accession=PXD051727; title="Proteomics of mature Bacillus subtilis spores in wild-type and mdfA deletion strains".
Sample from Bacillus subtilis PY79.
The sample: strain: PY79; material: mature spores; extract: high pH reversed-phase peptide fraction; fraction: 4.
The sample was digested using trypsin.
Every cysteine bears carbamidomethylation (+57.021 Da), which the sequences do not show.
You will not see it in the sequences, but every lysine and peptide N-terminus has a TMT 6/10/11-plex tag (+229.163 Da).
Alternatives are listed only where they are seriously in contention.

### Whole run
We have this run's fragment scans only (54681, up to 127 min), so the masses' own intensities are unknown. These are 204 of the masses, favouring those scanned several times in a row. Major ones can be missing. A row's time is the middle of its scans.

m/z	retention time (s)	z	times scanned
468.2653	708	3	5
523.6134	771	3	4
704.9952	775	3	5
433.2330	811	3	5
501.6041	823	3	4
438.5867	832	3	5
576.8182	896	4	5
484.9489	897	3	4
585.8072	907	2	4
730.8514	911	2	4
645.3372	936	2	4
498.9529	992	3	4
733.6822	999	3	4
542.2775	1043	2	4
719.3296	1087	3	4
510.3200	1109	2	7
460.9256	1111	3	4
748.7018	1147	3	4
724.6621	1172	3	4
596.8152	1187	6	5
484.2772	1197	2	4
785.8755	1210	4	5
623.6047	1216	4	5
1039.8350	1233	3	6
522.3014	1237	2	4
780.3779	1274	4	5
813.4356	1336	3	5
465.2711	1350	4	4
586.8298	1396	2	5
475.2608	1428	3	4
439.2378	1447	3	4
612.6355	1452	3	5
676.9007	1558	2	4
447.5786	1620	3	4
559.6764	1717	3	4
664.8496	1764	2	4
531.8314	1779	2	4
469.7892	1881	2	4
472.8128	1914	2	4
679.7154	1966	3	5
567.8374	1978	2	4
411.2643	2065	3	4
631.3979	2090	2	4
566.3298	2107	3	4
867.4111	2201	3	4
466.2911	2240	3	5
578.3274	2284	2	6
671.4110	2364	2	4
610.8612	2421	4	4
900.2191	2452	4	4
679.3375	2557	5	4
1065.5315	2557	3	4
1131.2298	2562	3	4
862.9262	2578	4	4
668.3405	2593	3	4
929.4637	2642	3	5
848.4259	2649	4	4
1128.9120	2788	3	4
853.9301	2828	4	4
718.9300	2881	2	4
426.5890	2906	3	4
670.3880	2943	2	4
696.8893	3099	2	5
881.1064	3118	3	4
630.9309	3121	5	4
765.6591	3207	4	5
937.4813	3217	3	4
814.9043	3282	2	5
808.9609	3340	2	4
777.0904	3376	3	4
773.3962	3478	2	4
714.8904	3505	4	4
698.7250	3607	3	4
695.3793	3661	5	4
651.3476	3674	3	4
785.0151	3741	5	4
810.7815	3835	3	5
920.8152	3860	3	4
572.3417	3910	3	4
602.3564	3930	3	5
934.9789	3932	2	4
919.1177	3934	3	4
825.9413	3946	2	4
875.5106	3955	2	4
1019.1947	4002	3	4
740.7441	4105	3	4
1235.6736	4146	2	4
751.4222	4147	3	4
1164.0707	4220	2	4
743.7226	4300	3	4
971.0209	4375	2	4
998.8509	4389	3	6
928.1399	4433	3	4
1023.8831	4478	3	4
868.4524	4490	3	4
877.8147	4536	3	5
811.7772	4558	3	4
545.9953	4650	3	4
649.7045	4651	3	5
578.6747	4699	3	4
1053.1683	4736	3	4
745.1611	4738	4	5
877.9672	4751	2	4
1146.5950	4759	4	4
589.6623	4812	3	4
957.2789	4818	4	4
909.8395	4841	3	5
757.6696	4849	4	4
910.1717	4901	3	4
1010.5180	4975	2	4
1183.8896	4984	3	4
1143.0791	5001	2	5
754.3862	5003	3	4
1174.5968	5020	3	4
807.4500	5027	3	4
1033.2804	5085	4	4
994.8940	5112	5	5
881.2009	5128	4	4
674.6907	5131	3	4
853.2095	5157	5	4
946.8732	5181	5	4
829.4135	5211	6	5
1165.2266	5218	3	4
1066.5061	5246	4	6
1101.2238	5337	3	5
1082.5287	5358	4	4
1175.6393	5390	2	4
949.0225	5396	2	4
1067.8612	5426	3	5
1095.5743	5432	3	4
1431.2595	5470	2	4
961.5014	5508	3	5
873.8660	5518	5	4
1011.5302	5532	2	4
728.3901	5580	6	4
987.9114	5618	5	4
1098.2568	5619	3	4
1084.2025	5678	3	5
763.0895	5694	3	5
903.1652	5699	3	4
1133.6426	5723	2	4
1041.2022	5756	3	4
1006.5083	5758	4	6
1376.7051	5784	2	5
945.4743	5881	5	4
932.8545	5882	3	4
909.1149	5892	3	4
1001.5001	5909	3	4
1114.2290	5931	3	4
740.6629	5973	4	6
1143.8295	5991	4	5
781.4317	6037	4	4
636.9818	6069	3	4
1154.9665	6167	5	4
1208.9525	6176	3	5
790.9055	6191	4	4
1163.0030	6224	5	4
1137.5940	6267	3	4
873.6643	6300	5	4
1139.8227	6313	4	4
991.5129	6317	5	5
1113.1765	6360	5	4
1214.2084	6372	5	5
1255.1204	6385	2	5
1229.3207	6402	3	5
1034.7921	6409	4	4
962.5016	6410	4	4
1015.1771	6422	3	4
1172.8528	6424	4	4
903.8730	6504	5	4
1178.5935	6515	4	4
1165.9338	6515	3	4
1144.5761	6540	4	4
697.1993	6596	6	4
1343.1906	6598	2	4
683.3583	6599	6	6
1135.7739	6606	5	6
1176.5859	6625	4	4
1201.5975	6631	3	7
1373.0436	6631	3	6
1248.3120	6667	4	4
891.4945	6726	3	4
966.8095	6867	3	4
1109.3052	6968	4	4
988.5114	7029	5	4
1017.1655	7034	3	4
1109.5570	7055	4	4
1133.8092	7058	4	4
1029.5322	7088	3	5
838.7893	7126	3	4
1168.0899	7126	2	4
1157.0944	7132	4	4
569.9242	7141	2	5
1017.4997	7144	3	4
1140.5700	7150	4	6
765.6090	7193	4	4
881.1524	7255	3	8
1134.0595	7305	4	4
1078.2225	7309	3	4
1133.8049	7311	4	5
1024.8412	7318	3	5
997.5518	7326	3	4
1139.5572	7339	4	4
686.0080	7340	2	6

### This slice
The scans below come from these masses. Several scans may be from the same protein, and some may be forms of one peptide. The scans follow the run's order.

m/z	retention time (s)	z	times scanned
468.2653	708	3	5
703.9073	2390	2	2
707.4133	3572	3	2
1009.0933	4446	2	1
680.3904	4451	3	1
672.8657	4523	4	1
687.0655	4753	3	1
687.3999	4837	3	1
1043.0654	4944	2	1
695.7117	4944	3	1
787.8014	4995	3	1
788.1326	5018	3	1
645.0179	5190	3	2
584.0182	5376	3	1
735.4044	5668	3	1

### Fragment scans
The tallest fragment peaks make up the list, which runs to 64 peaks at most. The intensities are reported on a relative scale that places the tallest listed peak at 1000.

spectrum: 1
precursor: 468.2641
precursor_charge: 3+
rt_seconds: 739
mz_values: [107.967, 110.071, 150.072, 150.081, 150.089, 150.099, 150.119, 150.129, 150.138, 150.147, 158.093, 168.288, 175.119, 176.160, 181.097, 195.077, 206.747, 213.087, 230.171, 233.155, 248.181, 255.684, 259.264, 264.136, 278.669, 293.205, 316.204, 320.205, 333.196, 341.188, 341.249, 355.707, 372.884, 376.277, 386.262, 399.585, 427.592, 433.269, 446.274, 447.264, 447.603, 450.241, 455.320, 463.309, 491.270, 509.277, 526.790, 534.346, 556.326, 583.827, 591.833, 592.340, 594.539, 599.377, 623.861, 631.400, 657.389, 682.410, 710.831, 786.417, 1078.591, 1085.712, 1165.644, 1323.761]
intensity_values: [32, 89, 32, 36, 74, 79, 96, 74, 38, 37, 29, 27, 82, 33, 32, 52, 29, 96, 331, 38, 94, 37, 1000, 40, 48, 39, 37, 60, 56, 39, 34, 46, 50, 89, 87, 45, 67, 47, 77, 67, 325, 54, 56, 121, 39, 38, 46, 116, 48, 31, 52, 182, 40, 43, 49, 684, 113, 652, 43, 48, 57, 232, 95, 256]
Possible peptides: not identified

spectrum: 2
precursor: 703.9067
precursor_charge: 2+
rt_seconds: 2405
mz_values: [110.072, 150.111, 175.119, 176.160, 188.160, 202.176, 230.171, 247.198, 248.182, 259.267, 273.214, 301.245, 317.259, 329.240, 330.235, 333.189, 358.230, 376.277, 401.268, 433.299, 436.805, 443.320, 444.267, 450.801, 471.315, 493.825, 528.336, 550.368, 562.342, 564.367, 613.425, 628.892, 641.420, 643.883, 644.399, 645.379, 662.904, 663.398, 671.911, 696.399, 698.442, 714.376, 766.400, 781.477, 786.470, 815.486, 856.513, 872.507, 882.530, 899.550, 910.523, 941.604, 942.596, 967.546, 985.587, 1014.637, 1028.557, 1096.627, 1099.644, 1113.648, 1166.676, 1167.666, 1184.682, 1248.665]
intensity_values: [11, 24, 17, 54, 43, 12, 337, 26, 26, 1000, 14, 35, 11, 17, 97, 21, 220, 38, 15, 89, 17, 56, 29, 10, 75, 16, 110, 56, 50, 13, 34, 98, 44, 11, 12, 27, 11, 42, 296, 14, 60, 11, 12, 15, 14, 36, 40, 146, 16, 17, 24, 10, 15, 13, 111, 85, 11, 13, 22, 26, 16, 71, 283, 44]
Possible peptides:
* QIGLGM[+15.9949]EGK, probability 99%
From: Transcription-repair-coupling factor (mfd, P37474)
Peak labels:
* 230.17 = tag ion
* 671.91 = precursor-64^2
* 358.23 = b1
* 872.51 = y7-64
* 985.59 = y8-64
* 528.34 = b3
* 330.24 = a1
* 433.30 = y2
* 471.32 = b2
* 698.44 = b5
* 443.32 = a2
* 562.34 = y3
* 641.42 = b4
* 376.28 = y1
* 815.49 = y6-64
* 613.43 = a4
* 645.38 = y4-64
* 910.52 = b7-64
* 781.48 = b6-64
* 967.55 = b8-64
* 766.40 = y5

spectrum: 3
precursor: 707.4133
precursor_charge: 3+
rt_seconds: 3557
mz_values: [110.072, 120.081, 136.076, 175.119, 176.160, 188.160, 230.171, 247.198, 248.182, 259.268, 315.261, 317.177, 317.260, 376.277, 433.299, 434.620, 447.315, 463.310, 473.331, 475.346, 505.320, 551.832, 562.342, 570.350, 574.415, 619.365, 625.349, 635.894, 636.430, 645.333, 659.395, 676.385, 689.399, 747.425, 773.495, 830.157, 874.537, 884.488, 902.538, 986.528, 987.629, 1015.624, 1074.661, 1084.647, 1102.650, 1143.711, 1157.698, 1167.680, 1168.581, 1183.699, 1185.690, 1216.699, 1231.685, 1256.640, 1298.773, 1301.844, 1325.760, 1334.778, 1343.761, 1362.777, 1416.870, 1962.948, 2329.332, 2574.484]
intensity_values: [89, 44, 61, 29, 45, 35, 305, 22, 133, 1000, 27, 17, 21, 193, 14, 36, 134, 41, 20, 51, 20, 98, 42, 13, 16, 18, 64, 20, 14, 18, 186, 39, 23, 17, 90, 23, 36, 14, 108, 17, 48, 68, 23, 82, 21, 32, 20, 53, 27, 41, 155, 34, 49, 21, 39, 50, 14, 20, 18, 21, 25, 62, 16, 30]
Possible peptides:
* KADEISM[+15.9949]LVPDAK, probability 99%
From: Transcription-repair-coupling factor (mfd, P37474)
Peak labels:
* 230.17 = tag ion
* 376.28 = y1
* 659.40 = y4
* 1185.69 = b7-64
* 447.32 = y2
* 902.54 = b4
* 551.83 = b6^2
* 773.50 = b3
* 1084.65 = b6-18
* 1015.62 = b5
* 625.35 = b7^2
* 1231.69 = b7-18
* 987.63 = a5
* 562.34 = y3
* 1298.77 = b8-64
* 1074.66 = a6
* 1102.65 = b6
* 1362.78 = b8
* 1334.78 = a8

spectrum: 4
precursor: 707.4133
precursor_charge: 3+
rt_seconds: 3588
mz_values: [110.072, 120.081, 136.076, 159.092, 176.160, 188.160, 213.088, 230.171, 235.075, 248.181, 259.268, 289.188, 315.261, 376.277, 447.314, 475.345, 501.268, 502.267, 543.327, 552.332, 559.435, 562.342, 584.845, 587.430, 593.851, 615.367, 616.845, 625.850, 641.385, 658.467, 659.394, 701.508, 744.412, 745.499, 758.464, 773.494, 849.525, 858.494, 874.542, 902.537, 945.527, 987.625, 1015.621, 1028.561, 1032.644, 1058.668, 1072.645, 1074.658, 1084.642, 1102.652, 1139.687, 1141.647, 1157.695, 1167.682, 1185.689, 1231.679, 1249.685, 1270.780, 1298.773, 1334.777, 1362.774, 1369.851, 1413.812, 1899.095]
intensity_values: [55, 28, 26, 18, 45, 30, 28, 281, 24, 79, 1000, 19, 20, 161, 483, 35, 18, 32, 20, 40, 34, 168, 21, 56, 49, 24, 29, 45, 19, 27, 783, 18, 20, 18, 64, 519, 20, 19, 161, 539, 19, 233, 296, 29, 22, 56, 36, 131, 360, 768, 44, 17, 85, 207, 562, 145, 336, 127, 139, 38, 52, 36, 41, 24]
The same precursor as scan 3. Shared peaks include scan 3's b4, b5, b6, b8, y1, y2, y3 and y4.
Possible peptides:
* KADEISM[+15.9949]LVPDAK, probability 99%
From: Transcription-repair-coupling factor (mfd, P37474)
Peak labels:
* 659.39 = y4
* 1102.65 = b6
* 1185.69 = b7-64
* 902.54 = b4
* 773.49 = b3
* 447.31 = y2
* 1084.64 = b6-18
* 1249.69 = b7
* 1015.62 = b5
* 230.17 = tag ion
* 987.63 = a5
* 562.34 = y3
* 874.54 = a4
* 376.28 = y1
* 1231.68 = b7-18
* 1298.77 = b8-64
* 1074.66 = a6
* 758.46 = y5
* 587.43 = b1
* 1362.77 = b8
* 1334.78 = a8
* 559.44 = a1
* 213.09 = internal PD
* 658.47 = b2
* 235.08 = internal SM[+15.9949]
* 641.39 = y4-18
* 745.50 = a3

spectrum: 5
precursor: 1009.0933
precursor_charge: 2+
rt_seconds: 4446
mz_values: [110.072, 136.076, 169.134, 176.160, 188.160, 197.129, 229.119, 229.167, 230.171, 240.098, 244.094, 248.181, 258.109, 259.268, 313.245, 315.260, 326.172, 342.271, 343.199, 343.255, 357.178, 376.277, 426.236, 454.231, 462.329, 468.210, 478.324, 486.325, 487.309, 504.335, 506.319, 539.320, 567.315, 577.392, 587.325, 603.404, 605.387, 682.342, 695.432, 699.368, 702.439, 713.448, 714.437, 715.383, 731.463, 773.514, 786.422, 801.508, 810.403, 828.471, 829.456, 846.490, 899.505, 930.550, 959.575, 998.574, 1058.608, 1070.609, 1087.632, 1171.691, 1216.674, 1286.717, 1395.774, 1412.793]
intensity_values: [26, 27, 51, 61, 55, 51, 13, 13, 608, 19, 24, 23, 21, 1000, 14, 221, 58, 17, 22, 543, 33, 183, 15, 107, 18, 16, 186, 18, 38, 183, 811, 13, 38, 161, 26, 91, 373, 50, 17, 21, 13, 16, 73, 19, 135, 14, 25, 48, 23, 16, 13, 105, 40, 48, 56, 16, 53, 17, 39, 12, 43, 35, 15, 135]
Possible peptides:
* LYVPVEQIDQVQK, probability 99%
From: Transcription-repair-coupling factor (mfd, P37474)
Peak labels:
* 506.32 = b2
* 230.17 = tag ion
* 343.26 = b1
* 605.39 = b3
* 315.26 = a1
* 478.32 = a2
* 504.34 = y2
* 376.28 = y1
* 577.39 = a3
* 1412.79 = y10
* 731.46 = y4
* 454.23 = internal PVEQ
* 846.49 = y5
* 603.40 = y3
* 714.44 = y4-17
* 326.17 = internal PVE
* 959.58 = y6
* 1058.61 = b7
* 169.13 = internal VP-28
* 197.13 = internal VP
* 682.34 = internal PVEQID
* 930.55 = b6
* 801.51 = b5
* 1216.67 = y8
* 1087.63 = y7
* 567.32 = internal PVEQI
* 487.31 = y2-17
* 1286.72 = b9
* 357.18 = internal VEQ
* 136.08 = immonium Y
* 244.09 = internal DQ
* 258.11 = internal EQ
* 240.10 = internal EQ-18
* 486.33 = y2-18
* 1070.61 = y7-17
* 713.45 = y4-18
* 1395.77 = y10-17
* 773.51 = a5
* 702.44 = b4
* 829.46 = y5-17
* 229.12 = internal VE
* 1171.69 = b8

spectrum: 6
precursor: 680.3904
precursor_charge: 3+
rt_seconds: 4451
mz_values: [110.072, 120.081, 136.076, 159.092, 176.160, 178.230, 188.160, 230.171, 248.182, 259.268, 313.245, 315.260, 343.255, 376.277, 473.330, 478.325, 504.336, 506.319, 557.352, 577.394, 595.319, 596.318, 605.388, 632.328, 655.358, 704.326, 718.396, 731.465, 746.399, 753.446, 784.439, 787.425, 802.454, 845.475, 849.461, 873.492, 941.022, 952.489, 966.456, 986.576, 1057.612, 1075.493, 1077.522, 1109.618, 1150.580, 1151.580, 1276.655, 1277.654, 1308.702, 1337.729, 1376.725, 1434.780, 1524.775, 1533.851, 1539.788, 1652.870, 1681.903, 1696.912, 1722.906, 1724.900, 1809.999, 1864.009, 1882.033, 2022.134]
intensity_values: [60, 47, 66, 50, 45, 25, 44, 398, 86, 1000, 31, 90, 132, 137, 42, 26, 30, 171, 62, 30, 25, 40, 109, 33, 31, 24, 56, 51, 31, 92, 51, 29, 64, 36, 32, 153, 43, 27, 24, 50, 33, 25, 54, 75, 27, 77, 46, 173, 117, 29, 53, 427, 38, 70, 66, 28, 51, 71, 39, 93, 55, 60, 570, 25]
Compared with scan 5, the neutral mass is about 21.98 Da heavier. Recurring here: that scan's b1, b2, b3, y1, y2 and y4. Shifted by that mass: that scan's b9 to 1308.70, y7 to 1109.62, y10 to 1434.78.
Possible peptides:
* LYVPVEQIDQVQK with a sodium ion in place of a proton (+21.982 Da) (unlocalised), probability 90%
From: Transcription-repair-coupling factor (mfd, P37474)
Peak labels:
* 1434.78 = y10
* 230.17 = tag ion
* 506.32 = b2
* 376.28 = y1
* 343.26 = b1
* 1308.70 = b9
* 605.39 = b3
* 315.26 = a1
* 1109.62 = y7
* 1696.91 = y12
* 1533.85 = y11
* 136.08 = immonium Y
* 731.47 = y4
* 577.39 = a3
* 504.34 = y2
* 1337.73 = y9
* 478.33 = a2
* 704.33 = internal PVEQID[+21.9819]

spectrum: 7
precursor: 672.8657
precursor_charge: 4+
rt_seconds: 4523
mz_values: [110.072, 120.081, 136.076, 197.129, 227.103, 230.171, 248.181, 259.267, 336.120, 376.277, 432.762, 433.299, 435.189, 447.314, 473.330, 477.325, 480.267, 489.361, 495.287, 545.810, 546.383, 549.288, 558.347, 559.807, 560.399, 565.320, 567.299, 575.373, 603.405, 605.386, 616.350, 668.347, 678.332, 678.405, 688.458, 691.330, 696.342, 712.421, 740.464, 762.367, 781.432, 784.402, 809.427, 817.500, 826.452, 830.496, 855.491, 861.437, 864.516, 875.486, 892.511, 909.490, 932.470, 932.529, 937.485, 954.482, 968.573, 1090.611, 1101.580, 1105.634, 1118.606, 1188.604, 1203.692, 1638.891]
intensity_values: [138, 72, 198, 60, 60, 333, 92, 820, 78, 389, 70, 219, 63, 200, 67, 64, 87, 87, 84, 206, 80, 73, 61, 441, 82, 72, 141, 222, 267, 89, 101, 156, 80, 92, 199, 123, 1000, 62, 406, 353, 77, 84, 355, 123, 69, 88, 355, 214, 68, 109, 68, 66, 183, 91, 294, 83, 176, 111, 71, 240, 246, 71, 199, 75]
Possible peptides:
* SYSELQIGDYVVHIN[+0.9840]HGIGK, probability 99%
From: Transcription-repair-coupling factor (mfd, P37474)
Peak labels:
* 696.34 = b4
* 740.46 = y5
* 376.28 = y1
* 855.49 = y6
* 809.43 = b5
* 230.17 = tag ion
* 937.49 = b6
* 603.41 = y4
* 1105.63 = y8
* 433.30 = y2
* 136.08 = immonium Y
* 968.57 = y7
* 668.35 = a4
* 567.30 = b3
* 110.07 = immonium H
* 480.27 = b2
* 678.33 = b4-18
* 546.38 = y3
* 336.12 = internal GDY
* 781.43 = a5
* 1638.89 = y13
* 549.29 = b3-18
* 909.49 = a6
* 435.19 = internal GDYV

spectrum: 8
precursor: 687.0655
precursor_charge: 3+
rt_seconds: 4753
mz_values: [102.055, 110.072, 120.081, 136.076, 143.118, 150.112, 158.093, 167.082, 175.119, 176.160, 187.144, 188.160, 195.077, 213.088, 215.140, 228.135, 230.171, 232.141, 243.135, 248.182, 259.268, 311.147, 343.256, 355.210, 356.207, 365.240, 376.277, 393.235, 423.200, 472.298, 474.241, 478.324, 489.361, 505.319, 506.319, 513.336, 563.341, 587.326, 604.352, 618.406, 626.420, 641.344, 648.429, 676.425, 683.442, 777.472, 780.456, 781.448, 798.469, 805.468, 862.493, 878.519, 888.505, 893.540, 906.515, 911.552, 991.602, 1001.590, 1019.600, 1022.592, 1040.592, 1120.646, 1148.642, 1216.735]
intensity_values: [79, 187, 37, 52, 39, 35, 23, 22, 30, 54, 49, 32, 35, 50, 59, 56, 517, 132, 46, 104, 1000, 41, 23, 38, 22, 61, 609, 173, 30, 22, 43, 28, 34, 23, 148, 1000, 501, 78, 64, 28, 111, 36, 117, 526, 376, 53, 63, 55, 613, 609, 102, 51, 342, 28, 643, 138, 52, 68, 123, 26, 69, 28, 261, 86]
Possible peptides:
* YLGIETLEIN[+0.9840]GIHK, probability 99%
From: Transcription-repair-coupling factor (mfd, P37474)
Peak labels:
* 513.34 = y2
* 906.52 = b6
* 798.47 = y5
* 805.47 = b5
* 376.28 = y1
* 676.43 = b4
* 230.17 = tag ion
* 563.34 = b3
* 683.44 = y4
* 888.51 = b6-18
* 1148.64 = b8
* 110.07 = immonium H
* 393.24 = b1
* 506.32 = b2
* 911.55 = y6
* 1019.60 = b7
* 648.43 = a4
* 626.42 = y3
* 102.06 = immonium E
* 1040.59 = y7
* 1001.59 = b7-18
* 365.24 = a1
* 215.14 = internal TL
* 781.45 = y5-17
* 777.47 = a5
* 136.08 = immonium Y
* 991.60 = a7
* 878.52 = a6
* 187.14 = internal TL-28
* 243.14 = internal IE
* 423.20 = internal N[+0.9840]GIH
* 478.32 = a2
* 1120.65 = a8
* 1022.59 = y7-18

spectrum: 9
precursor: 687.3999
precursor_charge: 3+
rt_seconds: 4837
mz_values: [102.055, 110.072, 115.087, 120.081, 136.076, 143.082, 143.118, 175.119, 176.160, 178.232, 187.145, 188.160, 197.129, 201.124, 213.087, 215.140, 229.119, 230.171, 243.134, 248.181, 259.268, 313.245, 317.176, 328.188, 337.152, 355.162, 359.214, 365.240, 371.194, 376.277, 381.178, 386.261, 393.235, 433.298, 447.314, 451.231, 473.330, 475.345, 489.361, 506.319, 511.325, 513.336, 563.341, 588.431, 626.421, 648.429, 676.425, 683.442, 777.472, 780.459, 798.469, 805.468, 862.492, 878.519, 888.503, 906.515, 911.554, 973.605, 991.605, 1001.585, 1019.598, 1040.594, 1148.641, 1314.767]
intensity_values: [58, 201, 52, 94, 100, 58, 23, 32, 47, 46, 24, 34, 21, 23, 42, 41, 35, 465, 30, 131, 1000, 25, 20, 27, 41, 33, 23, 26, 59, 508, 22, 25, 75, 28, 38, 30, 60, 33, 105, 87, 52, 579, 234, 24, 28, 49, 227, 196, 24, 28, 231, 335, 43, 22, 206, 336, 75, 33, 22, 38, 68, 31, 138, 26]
Possible peptides:
* YLGIETLEIN[+0.9840]GIHK picked at isotope +1, probability 90%
From: Transcription-repair-coupling factor (mfd, P37474)
Peak labels:
* 513.34 = y2
* 376.28 = y1
* 230.17 = tag ion
* 906.52 = b6
* 805.47 = b5
* 563.34 = b3
* 798.47 = y5
* 676.43 = b4
* 888.50 = b6-18
* 110.07 = immonium H
* 683.44 = y4
* 1148.64 = b8
* 136.08 = immonium Y
* 506.32 = b2
* 911.55 = y6
* 393.24 = b1
* 1019.60 = b7
* 102.06 = immonium E
* 648.43 = a4
* 215.14 = internal TL
* 1001.59 = b7-18
* 229.12 = internal IN[+0.9840]
* 1040.59 = y7
* 243.13 = internal IE
* 626.42 = y3
* 365.24 = a1
* 777.47 = a5
* 187.15 = internal TL-28
* 201.12 = internal IN[+0.9840]-28
* 878.52 = a6
* 991.61 = a7
* 197.13 = internal TL-18

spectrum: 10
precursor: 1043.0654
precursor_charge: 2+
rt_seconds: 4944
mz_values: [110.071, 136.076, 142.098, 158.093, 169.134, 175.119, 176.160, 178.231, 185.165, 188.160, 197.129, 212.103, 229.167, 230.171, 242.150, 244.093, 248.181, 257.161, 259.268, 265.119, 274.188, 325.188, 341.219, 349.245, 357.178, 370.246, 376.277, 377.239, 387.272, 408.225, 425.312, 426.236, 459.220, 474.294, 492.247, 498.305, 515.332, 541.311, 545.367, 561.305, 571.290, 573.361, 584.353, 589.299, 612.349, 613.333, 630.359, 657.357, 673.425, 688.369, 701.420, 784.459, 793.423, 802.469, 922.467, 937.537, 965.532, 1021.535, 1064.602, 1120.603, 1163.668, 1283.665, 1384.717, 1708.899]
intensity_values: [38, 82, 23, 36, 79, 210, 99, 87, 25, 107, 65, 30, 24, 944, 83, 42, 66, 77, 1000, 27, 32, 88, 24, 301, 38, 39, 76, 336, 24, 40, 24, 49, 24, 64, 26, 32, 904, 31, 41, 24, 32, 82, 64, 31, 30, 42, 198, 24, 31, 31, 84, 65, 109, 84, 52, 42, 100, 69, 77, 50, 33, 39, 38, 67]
Possible peptides:
* FPVQTYVVEYN[+0.9840]GALVR, probability 99%
From: Transcription-repair-coupling factor (mfd, P37474)
Peak labels:
* 230.17 = tag ion
* 515.33 = y5
* 377.24 = b1
* 349.25 = a1
* 175.12 = y1
* 630.36 = y6
* 793.42 = y7
* 965.53 = b6
* 325.19 = internal PVQ
* 701.42 = b4
* 802.47 = b5
* 242.15 = internal GAL
* 573.36 = b3
* 136.08 = immonium Y
* 169.13 = internal PV-28
* 257.16 = y2-17
* 1064.60 = b7
* 1021.54 = y9
* 1708.90 = y15
* 197.13 = internal PV
* 784.46 = b5-18
* 474.29 = b2
* 922.47 = y8
* 1120.60 = y10
* 426.24 = internal PVQT
* 613.33 = y6-17
* 244.09 = internal N[+0.9840]GA
* 937.54 = a6
* 545.37 = a3
* 370.25 = y3-17
* 1283.67 = y11
* 357.18 = internal N[+0.9840]GAL
* 1384.72 = y12
* 158.09 = y1-17
* 1163.67 = b8
* 498.31 = y5-17
* 274.19 = y2
* 673.43 = a4
* 589.30 = internal PVQTY
* 688.37 = internal PVQTYV
* 265.12 = internal TY
* 492.25 = internal VQTY
* 387.27 = y3
* 341.22 = internal GALV

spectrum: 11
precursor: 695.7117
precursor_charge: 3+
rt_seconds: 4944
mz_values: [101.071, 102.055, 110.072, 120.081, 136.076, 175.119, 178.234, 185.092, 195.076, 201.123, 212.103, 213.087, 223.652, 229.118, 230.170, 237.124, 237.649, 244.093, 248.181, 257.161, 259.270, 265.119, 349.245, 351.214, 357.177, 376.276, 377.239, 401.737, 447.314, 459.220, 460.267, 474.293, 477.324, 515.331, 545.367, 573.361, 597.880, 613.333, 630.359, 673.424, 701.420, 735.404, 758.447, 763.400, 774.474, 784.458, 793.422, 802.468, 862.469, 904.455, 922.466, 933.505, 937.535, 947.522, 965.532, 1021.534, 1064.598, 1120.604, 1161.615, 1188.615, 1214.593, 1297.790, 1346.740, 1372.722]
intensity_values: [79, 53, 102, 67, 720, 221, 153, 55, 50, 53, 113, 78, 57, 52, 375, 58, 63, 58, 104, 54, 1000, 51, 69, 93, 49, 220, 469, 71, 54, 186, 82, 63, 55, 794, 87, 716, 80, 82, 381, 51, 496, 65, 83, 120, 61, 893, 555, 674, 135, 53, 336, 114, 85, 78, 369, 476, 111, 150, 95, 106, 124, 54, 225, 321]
Same neutral mass as scan 10, in a different charge state and at about the same time. The peaks in common include scan 10's b7, y1, y5, y6, y7, y8, y9 and y10.
Possible peptides:
* FPVQTYVVEYN[+0.9840]GALVR, probability 99%
From: Transcription-repair-coupling factor (mfd, P37474)
Peak labels:
* 784.46 = b5-18
* 515.33 = y5
* 136.08 = immonium Y
* 573.36 = b3
* 802.47 = b5
* 793.42 = y7
* 701.42 = b4
* 1021.53 = y9
* 377.24 = b1
* 630.36 = y6
* 230.17 = tag ion
* 965.53 = b6
* 922.47 = y8
* 175.12 = y1
* 1120.60 = y10
* 1064.60 = b7
* 545.37 = a3
* 937.54 = a6
* 613.33 = y6-17
* 101.07 = immonium Q
* 947.52 = b6-18
* 349.25 = a1
* 120.08 = immonium F
* 474.29 = b2
* 774.47 = a5
* 244.09 = internal N[+0.9840]GA
* 237.12 = internal TY-28
* 257.16 = y2-17
* 904.46 = y8-18
* 201.12 = internal VE-28
* 102.06 = immonium E
* 229.12 = internal VE
* 673.42 = a4
* 265.12 = internal TY
* 357.18 = internal N[+0.9840]GAL

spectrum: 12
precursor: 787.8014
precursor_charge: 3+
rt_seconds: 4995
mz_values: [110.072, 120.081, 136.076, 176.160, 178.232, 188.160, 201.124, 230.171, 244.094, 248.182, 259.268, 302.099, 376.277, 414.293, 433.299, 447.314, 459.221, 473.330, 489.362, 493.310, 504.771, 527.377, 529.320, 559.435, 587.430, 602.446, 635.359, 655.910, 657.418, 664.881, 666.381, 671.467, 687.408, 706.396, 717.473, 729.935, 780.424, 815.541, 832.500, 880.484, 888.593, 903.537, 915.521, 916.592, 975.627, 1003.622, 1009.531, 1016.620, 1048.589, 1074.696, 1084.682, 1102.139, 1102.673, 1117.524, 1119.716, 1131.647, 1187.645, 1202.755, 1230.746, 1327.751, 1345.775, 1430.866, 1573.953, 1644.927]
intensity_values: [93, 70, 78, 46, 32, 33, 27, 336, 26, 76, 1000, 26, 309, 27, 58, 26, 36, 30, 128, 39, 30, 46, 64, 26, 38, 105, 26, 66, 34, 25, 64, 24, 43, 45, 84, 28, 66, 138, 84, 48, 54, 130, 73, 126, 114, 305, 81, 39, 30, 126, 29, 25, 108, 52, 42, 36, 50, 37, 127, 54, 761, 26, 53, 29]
Possible peptides:
* KVETSVQDIADDLIK, probability 99%
From: Transcription-repair-coupling factor (mfd, P37474)
Peak labels:
* 1345.78 = b8
* 230.17 = tag ion
* 376.28 = y1
* 1003.62 = b5
* 815.54 = b3
* 903.54 = y6
* 489.36 = y2
* 1230.75 = b7
* 916.59 = b4
* 975.63 = a5
* 602.45 = y3
* 717.47 = y4
* 832.50 = y5
* 888.59 = a4
* 880.48 = b12^2
* 1016.62 = y7
* 493.31 = b5-18^2
* 587.43 = b1
* 1202.76 = a7
* 1131.65 = y8
* 1644.93 = b11
* 1084.68 = b6-18
* 729.94 = b9^2
* 244.09 = internal QD
* 302.10 = internal ADD
* 559.44 = a1
* 664.88 = b8-17^2

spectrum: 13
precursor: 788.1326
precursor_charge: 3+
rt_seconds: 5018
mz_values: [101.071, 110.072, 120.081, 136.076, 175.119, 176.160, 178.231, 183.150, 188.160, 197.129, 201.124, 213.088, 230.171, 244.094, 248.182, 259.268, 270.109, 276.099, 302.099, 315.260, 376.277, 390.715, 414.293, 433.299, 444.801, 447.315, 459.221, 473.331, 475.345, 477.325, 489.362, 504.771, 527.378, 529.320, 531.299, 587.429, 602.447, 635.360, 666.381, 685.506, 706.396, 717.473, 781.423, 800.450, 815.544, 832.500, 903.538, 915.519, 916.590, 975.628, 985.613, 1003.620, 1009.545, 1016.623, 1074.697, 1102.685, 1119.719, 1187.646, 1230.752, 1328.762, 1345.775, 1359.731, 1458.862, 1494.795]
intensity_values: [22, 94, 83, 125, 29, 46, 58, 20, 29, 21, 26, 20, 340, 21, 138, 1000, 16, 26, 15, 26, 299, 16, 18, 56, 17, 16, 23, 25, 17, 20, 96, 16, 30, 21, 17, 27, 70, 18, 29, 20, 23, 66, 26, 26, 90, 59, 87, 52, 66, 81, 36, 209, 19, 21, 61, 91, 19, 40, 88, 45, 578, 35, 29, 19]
Possible peptides:
* KVETSVQDIADDLIK picked at isotope +1, probability 99%
From: Transcription-repair-coupling factor (mfd, P37474)
Peak labels:
* 1345.78 = b8
* 230.17 = tag ion
* 376.28 = y1
* 1003.62 = b5
* 489.36 = y2
* 1102.69 = b6
* 815.54 = b3
* 1230.75 = b7
* 903.54 = y6
* 975.63 = a5
* 602.45 = y3
* 717.47 = y4
* 916.59 = b4
* 1074.70 = a6
* 832.50 = y5
* 1328.76 = b8-17
* 985.61 = b5-18
* 1458.86 = b9
* 587.43 = b1
* 101.07 = immonium Q
* 244.09 = internal QD
* 1016.62 = y7
* 302.10 = internal ADD

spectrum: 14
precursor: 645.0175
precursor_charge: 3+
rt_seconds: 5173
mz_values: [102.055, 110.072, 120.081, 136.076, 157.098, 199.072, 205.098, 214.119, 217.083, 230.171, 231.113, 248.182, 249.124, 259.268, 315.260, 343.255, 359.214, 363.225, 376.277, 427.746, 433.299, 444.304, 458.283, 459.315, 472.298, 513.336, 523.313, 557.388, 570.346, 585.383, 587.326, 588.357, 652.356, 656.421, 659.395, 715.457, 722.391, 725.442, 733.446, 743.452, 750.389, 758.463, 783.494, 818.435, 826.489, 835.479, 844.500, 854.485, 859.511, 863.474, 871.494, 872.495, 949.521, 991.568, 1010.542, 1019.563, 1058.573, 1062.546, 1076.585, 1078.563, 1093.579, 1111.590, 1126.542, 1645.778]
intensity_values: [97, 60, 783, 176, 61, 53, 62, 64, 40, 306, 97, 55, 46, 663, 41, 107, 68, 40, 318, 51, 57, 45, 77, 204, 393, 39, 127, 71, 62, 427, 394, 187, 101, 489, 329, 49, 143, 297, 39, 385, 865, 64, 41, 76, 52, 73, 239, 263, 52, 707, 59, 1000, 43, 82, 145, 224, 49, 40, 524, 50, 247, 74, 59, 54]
Possible peptides:
* EVEYLFTVAEM[+15.9949]K, probability 99%
From: Transcription-repair-coupling factor (mfd, P37474)
Peak labels:
* 750.39 = b4
* 120.08 = immonium F
* 863.47 = b5
* 587.33 = b3
* 659.40 = y4-64
* 376.28 = y1
* 230.17 = tag ion
* 1093.58 = b7-18
* 459.32 = y2-64
* 588.36 = y3-64
* 136.08 = immonium Y
* 1010.54 = b6
* 722.39 = a4
* 523.31 = y2
* 652.36 = y3
* 102.06 = immonium E
* 458.28 = b2
* 1111.59 = b7
* 835.48 = a5
* 359.21 = b1
* 758.46 = y5-64
* 859.51 = y6-64

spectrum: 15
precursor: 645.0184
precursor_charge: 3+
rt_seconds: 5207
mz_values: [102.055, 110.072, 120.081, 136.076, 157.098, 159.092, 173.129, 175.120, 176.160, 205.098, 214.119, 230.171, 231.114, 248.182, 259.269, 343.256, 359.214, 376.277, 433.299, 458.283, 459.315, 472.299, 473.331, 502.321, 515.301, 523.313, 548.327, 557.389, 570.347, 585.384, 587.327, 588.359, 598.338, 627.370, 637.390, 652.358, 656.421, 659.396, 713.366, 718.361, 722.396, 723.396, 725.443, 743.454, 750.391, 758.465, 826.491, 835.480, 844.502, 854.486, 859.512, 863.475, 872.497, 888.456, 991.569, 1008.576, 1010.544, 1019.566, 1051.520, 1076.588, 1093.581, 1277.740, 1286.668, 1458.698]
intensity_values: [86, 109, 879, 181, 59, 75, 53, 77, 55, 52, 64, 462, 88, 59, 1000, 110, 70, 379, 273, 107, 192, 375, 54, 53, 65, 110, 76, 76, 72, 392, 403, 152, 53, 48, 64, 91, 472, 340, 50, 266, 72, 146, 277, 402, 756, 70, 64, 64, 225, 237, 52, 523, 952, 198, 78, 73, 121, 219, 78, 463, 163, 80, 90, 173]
Same precursor as scan 14. Recurring here: that scan's b2, b3, b4, b5, b6, y1, y2 and y3.
Possible peptides:
* EVEYLFTVAEM[+15.9949]K, probability 99%
From: Transcription-repair-coupling factor (mfd, P37474)
Peak labels:
* 120.08 = immonium F
* 750.39 = b4
* 863.48 = b5
* 230.17 = tag ion
* 587.33 = b3
* 376.28 = y1
* 659.40 = y4-64
* 459.32 = y2-64
* 136.08 = immonium Y
* 1093.58 = b7-18
* 588.36 = y3-64
* 723.40 = y4
* 1010.54 = b6
* 523.31 = y2
* 458.28 = b2
* 652.36 = y3
* 102.06 = immonium E
* 722.40 = a4
* 758.47 = y5-64
* 359.21 = b1
* 835.48 = a5
* 859.51 = y6-64

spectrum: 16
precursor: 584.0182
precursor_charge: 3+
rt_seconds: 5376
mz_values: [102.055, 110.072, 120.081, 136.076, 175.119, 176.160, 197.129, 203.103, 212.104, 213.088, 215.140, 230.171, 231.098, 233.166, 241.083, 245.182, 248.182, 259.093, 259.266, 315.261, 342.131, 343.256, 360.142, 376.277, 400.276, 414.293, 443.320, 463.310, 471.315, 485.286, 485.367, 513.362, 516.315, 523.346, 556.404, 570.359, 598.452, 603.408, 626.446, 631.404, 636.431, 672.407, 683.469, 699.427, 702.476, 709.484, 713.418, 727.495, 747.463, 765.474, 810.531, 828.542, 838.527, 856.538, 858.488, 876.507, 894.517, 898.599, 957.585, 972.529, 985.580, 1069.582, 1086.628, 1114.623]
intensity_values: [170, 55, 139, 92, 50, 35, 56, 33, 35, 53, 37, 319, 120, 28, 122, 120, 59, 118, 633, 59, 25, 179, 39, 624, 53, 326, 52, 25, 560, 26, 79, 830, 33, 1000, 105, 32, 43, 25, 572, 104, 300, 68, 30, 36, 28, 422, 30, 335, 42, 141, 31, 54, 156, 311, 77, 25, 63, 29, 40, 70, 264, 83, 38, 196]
Possible peptides:
* LAVITEEELFK, probability 99%
From: Transcription-repair-coupling factor (mfd, P37474)
Peak labels:
* 523.35 = y2
* 513.36 = b3
* 376.28 = y1
* 626.45 = b4
* 709.48 = b5-18
* 727.50 = b5
* 414.29 = b2
* 230.17 = tag ion
* 856.54 = b6
* 636.43 = y3
* 985.58 = b7
* 1114.62 = b8
* 343.26 = b1
* 102.06 = immonium E
* 838.53 = b6-18
* 765.47 = y4
* 120.08 = immonium F
* 241.08 = internal EE-18
* 231.10 = internal TE
* 259.09 = internal EE
* 485.37 = a3
* 894.52 = y5
* 315.26 = a1
* 197.13 = internal IT-18
* 828.54 = a6
* 213.09 = internal TE-18
* 598.45 = a4
* 747.46 = y4-18
* 957.59 = a7
* 360.14 = internal TEE
* 1086.63 = a8
* 215.14 = internal IT
* 203.10 = internal TE-28
* 876.51 = y5-18
* 342.13 = internal TEE-18

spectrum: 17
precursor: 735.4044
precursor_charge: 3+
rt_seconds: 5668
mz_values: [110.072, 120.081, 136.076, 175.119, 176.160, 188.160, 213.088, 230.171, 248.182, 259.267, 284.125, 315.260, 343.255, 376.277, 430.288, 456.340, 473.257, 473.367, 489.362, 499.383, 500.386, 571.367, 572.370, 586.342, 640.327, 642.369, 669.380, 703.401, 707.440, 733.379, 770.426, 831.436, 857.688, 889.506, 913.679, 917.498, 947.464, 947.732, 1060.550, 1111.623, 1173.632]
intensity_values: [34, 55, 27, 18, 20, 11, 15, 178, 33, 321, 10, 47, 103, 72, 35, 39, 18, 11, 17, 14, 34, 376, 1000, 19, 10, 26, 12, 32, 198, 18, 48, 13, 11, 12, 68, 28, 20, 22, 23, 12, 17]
Possible peptides:
* SIPDQFIIIDEAQNLTR picked at isotope +2, probability 75%
From: Protein PhoH2 (ylaK, O07635), if the peptide is right
Peak labels:
* 230.17 = tag ion
* 120.08 = immonium F
* 770.43 = b5
* 430.29 = b2
* 917.50 = b6
* 642.37 = b4
* 175.12 = y1
* 831.44 = y7
* 889.51 = a6

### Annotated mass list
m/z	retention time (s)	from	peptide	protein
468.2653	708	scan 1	unlabelled	-
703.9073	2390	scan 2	QIGLGM[+15.9949]EGK	mfd
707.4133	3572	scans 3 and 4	KADEISM[+15.9949]LVPDAK	mfd
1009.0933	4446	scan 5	LYVPVEQIDQVQK	mfd
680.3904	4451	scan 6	LYVPVEQIDQVQK + a sodium ion in place of a proton (+21.982 Da) (site open)	mfd
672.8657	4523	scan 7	SYSELQIGDYVVHIN[+0.9840]HGIGK	mfd
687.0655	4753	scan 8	YLGIETLEIN[+0.9840]GIHK	mfd
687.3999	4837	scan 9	YLGIETLEIN[+0.9840]GIHK picked at isotope +1	mfd
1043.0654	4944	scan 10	FPVQTYVVEYN[+0.9840]GALVR	mfd
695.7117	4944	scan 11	FPVQTYVVEYN[+0.9840]GALVR	mfd
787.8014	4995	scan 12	KVETSVQDIADDLIK	mfd
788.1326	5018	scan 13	KVETSVQDIADDLIK picked at isotope +1	mfd
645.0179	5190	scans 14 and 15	EVEYLFTVAEM[+15.9949]K	mfd
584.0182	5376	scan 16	LAVITEEELFK	mfd
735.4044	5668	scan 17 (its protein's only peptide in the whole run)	SIPDQFIIIDEAQNLTR picked at isotope +2 (uncertain)	ylaK, if the peptide is right (rests on one peptide)

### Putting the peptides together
- Scans 2, 3, 4, 5, 6, 7, 8, 9, 10, 11, 12, 13, 14, 15 and 16: 9 peptides of Transcription-repair-coupling factor (mfd, P37474). These scans cover residues 466-476, 496-529, 542-554, 579-593, 807-822, 848-860, 1075-1086 and 1131-1139 of its 1177 residues.